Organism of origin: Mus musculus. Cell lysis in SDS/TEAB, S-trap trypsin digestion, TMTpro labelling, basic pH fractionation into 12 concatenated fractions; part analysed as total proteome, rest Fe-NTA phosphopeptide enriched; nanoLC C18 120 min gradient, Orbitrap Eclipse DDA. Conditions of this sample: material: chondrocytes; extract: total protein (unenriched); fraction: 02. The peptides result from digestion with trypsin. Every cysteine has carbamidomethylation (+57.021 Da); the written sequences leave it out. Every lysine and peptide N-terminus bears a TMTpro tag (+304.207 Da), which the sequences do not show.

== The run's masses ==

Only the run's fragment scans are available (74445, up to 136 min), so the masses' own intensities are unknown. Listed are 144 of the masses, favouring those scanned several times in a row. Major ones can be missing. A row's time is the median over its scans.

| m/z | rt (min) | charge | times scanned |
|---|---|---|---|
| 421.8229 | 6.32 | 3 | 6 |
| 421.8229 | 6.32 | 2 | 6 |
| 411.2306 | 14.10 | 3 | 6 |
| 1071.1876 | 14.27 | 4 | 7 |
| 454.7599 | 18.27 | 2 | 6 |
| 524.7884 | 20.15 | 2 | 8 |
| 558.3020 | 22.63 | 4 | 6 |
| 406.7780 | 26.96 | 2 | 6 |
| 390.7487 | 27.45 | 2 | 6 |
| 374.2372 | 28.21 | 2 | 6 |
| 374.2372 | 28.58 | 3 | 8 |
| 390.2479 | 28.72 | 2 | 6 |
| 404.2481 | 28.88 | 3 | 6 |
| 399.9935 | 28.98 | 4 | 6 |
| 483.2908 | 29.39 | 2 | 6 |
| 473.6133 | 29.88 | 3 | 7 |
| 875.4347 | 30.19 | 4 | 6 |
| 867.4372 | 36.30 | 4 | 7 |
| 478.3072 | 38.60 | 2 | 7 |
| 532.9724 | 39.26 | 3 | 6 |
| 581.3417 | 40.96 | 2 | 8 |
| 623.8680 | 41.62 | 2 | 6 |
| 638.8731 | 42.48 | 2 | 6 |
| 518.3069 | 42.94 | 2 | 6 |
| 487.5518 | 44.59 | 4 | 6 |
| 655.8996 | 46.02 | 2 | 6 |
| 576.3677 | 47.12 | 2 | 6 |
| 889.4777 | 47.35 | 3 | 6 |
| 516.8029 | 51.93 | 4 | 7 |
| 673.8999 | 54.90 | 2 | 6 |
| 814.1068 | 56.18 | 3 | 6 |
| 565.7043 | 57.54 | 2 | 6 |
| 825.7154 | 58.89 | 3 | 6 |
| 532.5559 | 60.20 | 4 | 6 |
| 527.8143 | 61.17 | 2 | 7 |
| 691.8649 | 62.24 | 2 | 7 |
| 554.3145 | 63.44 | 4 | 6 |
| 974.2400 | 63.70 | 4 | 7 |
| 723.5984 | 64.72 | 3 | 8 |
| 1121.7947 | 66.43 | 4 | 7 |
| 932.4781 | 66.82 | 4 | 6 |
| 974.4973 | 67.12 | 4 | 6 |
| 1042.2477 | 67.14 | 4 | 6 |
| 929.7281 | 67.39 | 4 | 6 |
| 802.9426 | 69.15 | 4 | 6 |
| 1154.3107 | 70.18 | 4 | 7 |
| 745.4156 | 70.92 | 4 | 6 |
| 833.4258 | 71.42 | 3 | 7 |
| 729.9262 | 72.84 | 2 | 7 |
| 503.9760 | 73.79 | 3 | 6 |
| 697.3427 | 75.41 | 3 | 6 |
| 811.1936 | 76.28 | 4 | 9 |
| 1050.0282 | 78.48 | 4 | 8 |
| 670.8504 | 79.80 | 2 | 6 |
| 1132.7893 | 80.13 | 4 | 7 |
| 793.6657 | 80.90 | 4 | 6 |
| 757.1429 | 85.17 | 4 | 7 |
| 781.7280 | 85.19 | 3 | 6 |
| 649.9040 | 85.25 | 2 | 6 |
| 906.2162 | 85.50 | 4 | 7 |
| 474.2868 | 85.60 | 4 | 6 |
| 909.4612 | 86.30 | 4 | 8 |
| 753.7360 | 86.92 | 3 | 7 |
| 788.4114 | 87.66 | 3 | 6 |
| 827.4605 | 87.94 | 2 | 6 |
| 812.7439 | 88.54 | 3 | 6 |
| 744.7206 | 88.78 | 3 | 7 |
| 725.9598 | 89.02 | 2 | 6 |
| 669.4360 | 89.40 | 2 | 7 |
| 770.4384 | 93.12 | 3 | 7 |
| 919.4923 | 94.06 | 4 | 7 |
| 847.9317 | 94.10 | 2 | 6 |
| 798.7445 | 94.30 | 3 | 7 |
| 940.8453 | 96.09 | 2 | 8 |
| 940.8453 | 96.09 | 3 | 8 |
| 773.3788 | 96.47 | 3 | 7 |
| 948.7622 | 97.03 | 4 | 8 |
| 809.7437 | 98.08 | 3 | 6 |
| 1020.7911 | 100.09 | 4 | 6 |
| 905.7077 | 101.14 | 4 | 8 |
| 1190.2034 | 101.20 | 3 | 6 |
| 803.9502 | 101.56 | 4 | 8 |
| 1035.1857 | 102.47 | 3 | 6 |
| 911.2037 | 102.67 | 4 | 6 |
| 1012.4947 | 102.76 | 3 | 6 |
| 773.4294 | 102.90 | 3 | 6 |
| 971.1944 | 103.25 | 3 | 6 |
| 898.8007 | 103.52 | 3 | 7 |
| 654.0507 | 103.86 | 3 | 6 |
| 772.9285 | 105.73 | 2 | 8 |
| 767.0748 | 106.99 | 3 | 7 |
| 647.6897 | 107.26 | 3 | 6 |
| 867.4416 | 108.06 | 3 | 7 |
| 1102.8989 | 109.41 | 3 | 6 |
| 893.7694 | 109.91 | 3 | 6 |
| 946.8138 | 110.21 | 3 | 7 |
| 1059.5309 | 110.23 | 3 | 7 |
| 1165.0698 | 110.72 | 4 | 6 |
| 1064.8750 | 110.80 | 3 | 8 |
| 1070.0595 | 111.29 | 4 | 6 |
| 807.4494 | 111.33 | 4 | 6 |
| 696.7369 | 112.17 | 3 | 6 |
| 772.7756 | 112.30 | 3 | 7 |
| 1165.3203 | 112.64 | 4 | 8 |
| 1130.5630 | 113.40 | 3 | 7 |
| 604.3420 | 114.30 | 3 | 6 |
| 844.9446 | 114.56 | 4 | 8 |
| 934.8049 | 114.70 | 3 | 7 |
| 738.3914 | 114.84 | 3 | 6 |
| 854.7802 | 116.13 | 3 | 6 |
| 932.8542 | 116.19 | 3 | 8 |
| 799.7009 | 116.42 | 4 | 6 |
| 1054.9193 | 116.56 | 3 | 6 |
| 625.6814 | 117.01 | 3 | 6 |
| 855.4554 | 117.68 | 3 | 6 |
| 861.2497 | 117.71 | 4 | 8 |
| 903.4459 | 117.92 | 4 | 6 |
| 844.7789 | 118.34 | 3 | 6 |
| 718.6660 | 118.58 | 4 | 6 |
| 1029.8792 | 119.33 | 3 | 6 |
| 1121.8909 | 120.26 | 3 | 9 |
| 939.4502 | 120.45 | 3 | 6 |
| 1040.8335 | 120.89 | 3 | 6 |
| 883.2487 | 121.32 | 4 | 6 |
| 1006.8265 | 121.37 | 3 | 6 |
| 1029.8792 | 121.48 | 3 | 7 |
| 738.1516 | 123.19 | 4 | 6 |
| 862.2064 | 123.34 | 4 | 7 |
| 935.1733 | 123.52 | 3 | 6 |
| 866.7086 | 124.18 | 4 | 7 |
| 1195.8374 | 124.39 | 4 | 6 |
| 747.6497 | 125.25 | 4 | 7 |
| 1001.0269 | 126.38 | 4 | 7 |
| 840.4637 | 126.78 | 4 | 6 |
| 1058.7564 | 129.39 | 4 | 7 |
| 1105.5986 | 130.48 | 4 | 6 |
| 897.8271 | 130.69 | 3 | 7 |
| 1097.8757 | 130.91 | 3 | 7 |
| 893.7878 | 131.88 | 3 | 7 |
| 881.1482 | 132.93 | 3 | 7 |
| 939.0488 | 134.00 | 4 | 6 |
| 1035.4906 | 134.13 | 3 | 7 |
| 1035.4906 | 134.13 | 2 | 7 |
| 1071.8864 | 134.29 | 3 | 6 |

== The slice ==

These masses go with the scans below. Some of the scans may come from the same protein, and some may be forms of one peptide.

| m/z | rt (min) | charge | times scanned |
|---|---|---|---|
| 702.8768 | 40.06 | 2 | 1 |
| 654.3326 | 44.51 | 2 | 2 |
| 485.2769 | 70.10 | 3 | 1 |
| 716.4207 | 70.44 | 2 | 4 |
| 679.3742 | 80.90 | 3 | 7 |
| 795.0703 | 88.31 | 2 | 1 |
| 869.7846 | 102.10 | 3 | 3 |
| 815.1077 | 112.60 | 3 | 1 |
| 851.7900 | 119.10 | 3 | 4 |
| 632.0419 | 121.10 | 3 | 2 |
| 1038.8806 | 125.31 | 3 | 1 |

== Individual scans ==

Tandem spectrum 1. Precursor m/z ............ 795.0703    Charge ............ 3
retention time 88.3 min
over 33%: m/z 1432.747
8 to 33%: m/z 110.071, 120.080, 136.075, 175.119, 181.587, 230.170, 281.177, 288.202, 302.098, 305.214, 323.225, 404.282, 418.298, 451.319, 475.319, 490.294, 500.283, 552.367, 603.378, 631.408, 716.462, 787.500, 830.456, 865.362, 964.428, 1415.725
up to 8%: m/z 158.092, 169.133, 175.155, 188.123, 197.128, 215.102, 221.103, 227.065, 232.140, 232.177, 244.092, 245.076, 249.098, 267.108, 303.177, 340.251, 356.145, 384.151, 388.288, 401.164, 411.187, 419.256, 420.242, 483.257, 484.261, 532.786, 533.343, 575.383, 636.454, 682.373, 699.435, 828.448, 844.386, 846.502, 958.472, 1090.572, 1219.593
Likeliest peptide: GQLIAGM(ox)DQALVGMCVNER picked at isotope +1
Confidence: 90%
Source protein: Peptidyl-prolyl cis-trans isomerase FKBP9 (Fkbp9, Q9Z247)
What each peak is:
158.09: y1-NH3
175.12: y1
305.21: intact tag
490.29: b2
575.38: a3
603.38: b3
699.44: b4-NH3
716.46: b4
787.50: b5
865.36: y7
964.43: y8

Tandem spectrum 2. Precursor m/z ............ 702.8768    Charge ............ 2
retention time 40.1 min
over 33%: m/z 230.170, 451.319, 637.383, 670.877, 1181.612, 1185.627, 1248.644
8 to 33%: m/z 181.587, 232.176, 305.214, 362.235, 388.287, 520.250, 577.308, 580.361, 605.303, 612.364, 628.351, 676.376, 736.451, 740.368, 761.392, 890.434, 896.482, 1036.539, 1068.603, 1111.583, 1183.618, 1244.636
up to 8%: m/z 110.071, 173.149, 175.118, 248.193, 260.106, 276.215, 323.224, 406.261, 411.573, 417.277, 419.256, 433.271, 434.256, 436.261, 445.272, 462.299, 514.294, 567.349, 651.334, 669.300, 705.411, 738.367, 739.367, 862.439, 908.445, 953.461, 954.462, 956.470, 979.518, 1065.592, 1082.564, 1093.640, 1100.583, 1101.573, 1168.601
Likeliest peptide: GM(ox)CVGEK
Confidence: 99%
Source protein: Peptidyl-prolyl cis-trans isomerase FKBP9 (Fkbp9, Q9Z247) (or a close relative)
What each peak is:
305.21: intact tag
362.24: b1
445.27: b2-CH4SO
451.32: y1
580.36: y2
605.30: b3-CH4SO
637.38: y3
669.30: b3
670.88: parent-CH4SO++
736.45: y4
761.39: b5-CH4SO
890.43: b6-CH4SO
896.48: y5
979.52: y6-CH4SO

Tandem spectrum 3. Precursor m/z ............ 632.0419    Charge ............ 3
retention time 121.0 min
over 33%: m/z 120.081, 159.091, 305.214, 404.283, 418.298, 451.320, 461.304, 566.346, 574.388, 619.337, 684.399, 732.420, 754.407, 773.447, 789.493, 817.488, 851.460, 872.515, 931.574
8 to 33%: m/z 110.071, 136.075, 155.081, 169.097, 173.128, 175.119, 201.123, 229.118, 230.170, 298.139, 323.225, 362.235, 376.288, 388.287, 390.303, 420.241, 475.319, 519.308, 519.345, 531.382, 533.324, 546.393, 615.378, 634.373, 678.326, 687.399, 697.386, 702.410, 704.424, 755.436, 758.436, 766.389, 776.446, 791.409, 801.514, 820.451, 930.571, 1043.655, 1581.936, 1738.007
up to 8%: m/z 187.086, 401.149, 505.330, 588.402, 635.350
Likeliest peptide: VGIGWLIPGMDK
Confidence: 99%
Source protein: Peptidyl-prolyl cis-trans isomerase FKBP9 (Fkbp9, Q9Z247)
What each peak is:
159.09: imm W
305.21: intact tag
376.29: a1
401.15: internal-PGMD
404.28: b1
451.32: y1
461.30: b2
546.39: a3
566.35: y2
574.39: b3
697.39: y3
754.41: y4
789.49: a5
817.49: b5
851.46: y5
930.57: b6
1043.66: b7

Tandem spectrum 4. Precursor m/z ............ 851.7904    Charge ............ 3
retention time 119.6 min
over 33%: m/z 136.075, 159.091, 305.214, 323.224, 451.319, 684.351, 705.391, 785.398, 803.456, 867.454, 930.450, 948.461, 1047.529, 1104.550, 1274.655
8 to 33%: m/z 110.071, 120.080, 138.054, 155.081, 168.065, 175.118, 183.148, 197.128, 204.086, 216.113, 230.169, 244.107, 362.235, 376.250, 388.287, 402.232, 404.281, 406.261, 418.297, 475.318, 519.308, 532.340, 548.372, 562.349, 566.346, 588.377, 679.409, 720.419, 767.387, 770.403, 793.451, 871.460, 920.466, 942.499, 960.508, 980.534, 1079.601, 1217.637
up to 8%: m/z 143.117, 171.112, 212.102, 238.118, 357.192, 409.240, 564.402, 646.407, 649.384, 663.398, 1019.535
Likeliest peptide: TYDTYVGIGWLIPGM(ox)DK
Confidence: 99%
Source protein: Peptidyl-prolyl cis-trans isomerase FKBP9 (Fkbp9, Q9Z247)
What each peak is:
136.08: imm Y
143.12: internal-GI-CO
155.08: internal-PG
159.09: imm W
171.11: internal-GI
216.11: internal-GW-CO
244.11: internal-GW
305.21: intact tag
357.19: y3++
406.26: b1
451.32: y1
566.35: y2
649.38: y3-CH4SO
684.35: b3
767.39: b4-H2O
770.40: y4
785.40: b4
803.46: y12++
867.45: y5
920.47: a5
930.45: b5-H2O
948.46: b5
980.53: y6
1019.54: a6
1047.53: b6
1104.55: b7
1217.64: b8
1274.66: b9

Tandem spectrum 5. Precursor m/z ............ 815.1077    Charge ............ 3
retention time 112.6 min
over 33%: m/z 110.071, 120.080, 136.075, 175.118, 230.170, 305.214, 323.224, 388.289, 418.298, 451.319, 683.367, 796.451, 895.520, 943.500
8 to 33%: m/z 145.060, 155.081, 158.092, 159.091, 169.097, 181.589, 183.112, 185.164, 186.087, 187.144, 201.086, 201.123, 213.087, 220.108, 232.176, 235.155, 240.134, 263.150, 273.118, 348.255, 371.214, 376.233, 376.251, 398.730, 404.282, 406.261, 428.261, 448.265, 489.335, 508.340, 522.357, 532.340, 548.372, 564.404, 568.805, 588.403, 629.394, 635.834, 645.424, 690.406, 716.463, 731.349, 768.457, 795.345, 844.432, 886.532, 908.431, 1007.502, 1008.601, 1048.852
Likeliest peptide: TYNIVLGSGQVVLGMDM(ox)GLR
Confidence: 45%
Not ruled out: TYNIVLGSGQVVLGM(ox)DMGLR 45%
Too few site-determining ions to place the modification firmly.
Source protein: Peptidyl-prolyl cis-trans isomerase FKBP9 (Fkbp9, Q9Z247)
What each peak is, taking the likeliest candidate:
136.08: imm Y
158.09: y1-NH3
175.12: y1
273.12: internal-SGQ
305.21: intact tag
406.26: b1
428.26: y4-CH4SO
683.37: b3
731.35: y7-CH4SO
768.46: a4
795.35: y7
796.45: b4
844.43: y8-CH4SO
895.52: b5
908.43: y8
943.50: y9-CH4SO
1007.50: y9
1008.60: b6

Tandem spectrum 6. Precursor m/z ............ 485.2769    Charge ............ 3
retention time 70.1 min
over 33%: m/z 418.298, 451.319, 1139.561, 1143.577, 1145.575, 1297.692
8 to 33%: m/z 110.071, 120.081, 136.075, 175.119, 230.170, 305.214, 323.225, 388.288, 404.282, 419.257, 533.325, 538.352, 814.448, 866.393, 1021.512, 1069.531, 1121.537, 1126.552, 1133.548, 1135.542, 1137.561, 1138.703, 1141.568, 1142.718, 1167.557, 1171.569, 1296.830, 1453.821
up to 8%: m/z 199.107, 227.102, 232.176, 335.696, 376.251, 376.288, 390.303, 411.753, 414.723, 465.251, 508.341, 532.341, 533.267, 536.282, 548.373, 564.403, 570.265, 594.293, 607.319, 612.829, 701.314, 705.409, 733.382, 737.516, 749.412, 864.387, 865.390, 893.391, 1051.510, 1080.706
Likeliest peptide: not identified

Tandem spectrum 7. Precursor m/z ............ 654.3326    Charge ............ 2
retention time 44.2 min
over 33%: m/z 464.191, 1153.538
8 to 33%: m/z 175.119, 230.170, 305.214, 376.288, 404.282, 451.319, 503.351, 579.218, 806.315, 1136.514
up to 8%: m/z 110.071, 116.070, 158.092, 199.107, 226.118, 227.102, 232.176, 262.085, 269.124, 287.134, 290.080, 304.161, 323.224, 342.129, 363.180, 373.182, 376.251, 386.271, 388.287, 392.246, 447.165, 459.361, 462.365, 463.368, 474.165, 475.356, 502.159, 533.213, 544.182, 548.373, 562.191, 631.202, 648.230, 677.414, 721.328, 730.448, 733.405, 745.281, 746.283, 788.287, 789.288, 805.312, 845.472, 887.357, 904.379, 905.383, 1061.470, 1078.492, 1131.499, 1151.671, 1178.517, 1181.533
Likeliest peptide: VVPEN(deam)CER
Confidence: 99%
Source protein: Peptidyl-prolyl cis-trans isomerase FKBP9 (Fkbp9, Q9Z247)
What each peak is:
158.09: y1-NH3
175.12: y1
287.13: y2-NH3
304.16: y2
305.21: intact tag
342.13: internal-PEN(deam)
376.29: a1
404.28: b1
447.17: y3-NH3
464.19: y3
475.36: a2
502.16: internal-PEN(deam)C
503.35: b2
562.19: y4-NH3
579.22: y4
631.20: internal-PEN(deam)CE
788.29: y6-NH3
805.31: y6
887.36: y7-NH3
904.38: y7

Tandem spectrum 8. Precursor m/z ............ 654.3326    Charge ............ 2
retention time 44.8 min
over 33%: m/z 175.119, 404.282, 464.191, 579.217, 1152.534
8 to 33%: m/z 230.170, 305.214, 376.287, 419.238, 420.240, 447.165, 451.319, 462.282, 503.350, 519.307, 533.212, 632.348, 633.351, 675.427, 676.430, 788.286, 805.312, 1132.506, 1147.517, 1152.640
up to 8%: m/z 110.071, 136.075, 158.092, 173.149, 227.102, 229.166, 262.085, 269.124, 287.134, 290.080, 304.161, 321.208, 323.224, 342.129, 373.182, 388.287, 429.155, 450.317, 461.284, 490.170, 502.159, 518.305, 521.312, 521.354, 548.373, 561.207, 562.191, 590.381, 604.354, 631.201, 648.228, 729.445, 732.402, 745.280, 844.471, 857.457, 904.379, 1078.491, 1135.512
Same precursor as scan 7. Shared peaks include that scan's b1, b2, y1, y2, y3, y4, y6 and y7.
Likeliest peptide: VVPEN(deam)CER
Confidence: 99%
Source protein: Peptidyl-prolyl cis-trans isomerase FKBP9 (Fkbp9, Q9Z247)
What each peak is:
158.09: y1-NH3
175.12: y1
227.10: internal-PE
262.09: internal-CE-CO
287.13: y2-NH3
290.08: internal-CE
304.16: y2
305.21: intact tag
342.13: internal-PEN(deam)
376.29: a1
404.28: b1
447.17: y3-NH3
464.19: y3
502.16: internal-PEN(deam)C
503.35: b2
561.21: y4-H2O
562.19: y4-NH3
579.22: y4
631.20: internal-PEN(deam)CE
729.45: b4
788.29: y6-NH3
805.31: y6
844.47: b5
904.38: y7

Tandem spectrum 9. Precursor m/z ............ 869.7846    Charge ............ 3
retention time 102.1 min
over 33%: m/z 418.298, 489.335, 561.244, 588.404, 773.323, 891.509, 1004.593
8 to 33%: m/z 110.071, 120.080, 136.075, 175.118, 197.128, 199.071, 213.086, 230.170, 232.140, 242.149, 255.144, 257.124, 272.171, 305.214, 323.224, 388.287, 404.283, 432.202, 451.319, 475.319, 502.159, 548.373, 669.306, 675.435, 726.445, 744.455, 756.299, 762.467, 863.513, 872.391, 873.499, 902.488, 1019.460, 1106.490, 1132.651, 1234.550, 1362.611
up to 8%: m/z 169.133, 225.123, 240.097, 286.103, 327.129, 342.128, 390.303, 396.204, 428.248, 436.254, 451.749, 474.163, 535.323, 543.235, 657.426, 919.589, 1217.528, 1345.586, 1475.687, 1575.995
Likeliest peptide: LAVSSELQIQQSFVPDECPR
Confidence: 99%
Source protein: Peptidyl-prolyl cis-trans isomerase FKBP9 (Fkbp9, Q9Z247)
What each peak is:
120.08: imm F
169.13: internal-VP-CO
175.12: y1
197.13: internal-VP
213.09: internal-PD
242.15: internal-LQ
255.14: y2-NH3
257.12: internal-QQ
272.17: y2
305.21: intact tag
342.13: internal-PDE
390.30: a1
418.30: b1
432.20: y3
489.34: b2
502.16: internal-PDEC
543.24: y4-H2O
561.24: y4
588.40: b3
657.43: b4-H2O
675.44: b4
744.46: b5-H2O
756.30: y6-NH3
762.47: b5
773.32: y6
863.51: a6
872.39: y7
873.50: b6-H2O
891.51: b6
1004.59: b7
1019.46: y8
1106.49: y9
1132.65: b8
1217.53: y10-NH3
1234.55: y10
1345.59: y11-NH3
1362.61: y11
1475.69: y12

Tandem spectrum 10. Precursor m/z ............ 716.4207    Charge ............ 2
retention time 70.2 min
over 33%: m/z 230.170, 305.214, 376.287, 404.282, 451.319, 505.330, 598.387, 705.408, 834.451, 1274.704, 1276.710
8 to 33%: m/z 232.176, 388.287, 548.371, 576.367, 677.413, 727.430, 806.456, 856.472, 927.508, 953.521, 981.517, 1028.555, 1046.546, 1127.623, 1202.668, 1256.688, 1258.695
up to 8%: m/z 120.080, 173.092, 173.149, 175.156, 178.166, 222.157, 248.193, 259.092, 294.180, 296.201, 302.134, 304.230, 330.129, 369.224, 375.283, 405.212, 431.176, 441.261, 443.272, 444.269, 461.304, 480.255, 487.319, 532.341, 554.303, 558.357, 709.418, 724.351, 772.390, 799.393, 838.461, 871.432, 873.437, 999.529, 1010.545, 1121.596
Likeliest peptide: VTAEEFK
Confidence: 99%
Source protein: Peptidyl-prolyl cis-trans isomerase FKBP9 (Fkbp9, Q9Z247)
What each peak is:
120.08: imm F
173.09: internal-TA
259.09: internal-EE
302.13: internal-TAE
305.21: intact tag
330.13: internal-AEE
376.29: a1
404.28: b1
431.18: internal-TAEE
451.32: y1
487.32: b2-H2O
505.33: b2
548.37: a3
558.36: b3-H2O
576.37: b3
598.39: y2
677.41: a4
705.41: b4
709.42: y3-H2O
727.43: y3
806.46: a5
834.45: b5
838.46: y4-H2O
856.47: y4
927.51: y5
953.52: a6
981.52: b6
1010.55: y6-H2O
1028.56: y6

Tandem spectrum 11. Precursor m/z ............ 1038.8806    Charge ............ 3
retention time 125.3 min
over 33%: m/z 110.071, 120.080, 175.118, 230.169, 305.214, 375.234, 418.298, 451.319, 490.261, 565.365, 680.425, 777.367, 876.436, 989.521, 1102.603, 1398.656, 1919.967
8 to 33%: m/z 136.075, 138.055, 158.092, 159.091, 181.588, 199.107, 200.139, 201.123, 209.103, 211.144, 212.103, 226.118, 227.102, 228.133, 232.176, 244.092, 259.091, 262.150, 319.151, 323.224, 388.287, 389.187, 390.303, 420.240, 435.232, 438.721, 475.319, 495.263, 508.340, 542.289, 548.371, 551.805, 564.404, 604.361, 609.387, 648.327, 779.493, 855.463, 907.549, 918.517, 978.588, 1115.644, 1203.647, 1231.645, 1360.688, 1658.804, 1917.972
Likeliest peptide: DGNGEVLLEEFSEYIHAQVATGK
Confidence: 99%
Source protein: Peptidyl-prolyl cis-trans isomerase FKBP9 (Fkbp9, Q9Z247)
What each peak is:
110.07: imm H
120.08: imm F
136.08: imm Y
305.21: intact tag
420.24: b1
451.32: y1
508.34: y2
609.39: y3
648.33: b4
680.43: y4
777.37: b5
779.49: y5
876.44: b6
907.55: y6
978.59: y7
989.52: b7
1102.60: b8
1115.64: y8
1203.65: a9
1231.65: b9
1360.69: b10

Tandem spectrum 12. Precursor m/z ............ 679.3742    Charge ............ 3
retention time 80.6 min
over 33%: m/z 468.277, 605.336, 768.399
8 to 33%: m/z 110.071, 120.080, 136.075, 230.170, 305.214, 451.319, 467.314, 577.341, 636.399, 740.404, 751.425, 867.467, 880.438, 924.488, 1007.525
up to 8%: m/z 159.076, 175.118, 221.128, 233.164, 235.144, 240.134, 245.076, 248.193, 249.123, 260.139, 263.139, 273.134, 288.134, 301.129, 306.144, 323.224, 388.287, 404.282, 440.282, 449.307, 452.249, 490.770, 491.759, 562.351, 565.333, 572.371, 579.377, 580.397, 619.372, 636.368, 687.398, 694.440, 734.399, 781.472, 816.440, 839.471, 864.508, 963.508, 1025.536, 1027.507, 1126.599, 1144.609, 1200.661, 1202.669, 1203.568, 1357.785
Likeliest peptide: YHYVGTFLDGQK
Confidence: 99%
Source protein: Peptidyl-prolyl cis-trans isomerase FKBP9 (Fkbp9, Q9Z247)
What each peak is:
110.07: imm H
120.08: imm F
136.08: imm Y
159.08: internal-GT
221.13: internal-TF-CO
235.14: internal-YV-CO
249.12: internal-TF
263.14: internal-YV
273.13: internal-HY-CO
288.13: internal-GTF-H2O
301.13: internal-HY
305.21: intact tag
306.14: internal-GTF
440.28: a1
451.32: y1
468.28: b1
562.35: y2-NH3
577.34: a2
579.38: y2
605.34: b2
619.37: y3-NH3
636.40: y3
734.40: y4-NH3
740.40: a3
751.43: y4
768.40: b3
839.47: a4
864.51: y5
867.47: b4
924.49: b5
1007.53: b6-H2O
1025.54: b6

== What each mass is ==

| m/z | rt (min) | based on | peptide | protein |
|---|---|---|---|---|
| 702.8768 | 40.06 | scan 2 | GM(ox)CVGEK | Fkbp9 (or a close relative) |
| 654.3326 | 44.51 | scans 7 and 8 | VVPEN(deam)CER | Fkbp9 |
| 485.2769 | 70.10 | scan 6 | unknown | - |
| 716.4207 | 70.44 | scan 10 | VTAEEFK | Fkbp9 |
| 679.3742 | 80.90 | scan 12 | YHYVGTFLDGQK | Fkbp9 |
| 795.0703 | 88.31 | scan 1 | GQLIAGM(ox)DQALVGMCVNER picked at isotope +1 | Fkbp9 |
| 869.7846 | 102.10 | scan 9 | LAVSSELQIQQSFVPDECPR | Fkbp9 |
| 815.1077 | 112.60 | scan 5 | TYNIVLGSGQVVLGMDM(ox)GLR (site uncertain) | Fkbp9 |
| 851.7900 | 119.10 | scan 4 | TYDTYVGIGWLIPGM(ox)DK | Fkbp9 |
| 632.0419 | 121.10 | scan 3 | VGIGWLIPGMDK | Fkbp9 |
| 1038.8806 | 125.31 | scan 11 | DGNGEVLLEEFSEYIHAQVATGK | Fkbp9 |

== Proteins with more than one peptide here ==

- Scans 1, 2, 3, 4, 5, 7, 8, 9, 10, 11 and 12: 10 peptides of Peptidyl-prolyl cis-trans isomerase FKBP9 (Fkbp9, Q9Z247). These scans cover residues 30-49, 59-70, 88-106, 192-208, 212-218, 266-273, 415-434, 503-525 and 553-559 of its 570 residues. 1 of the peptides could also come from a close relative.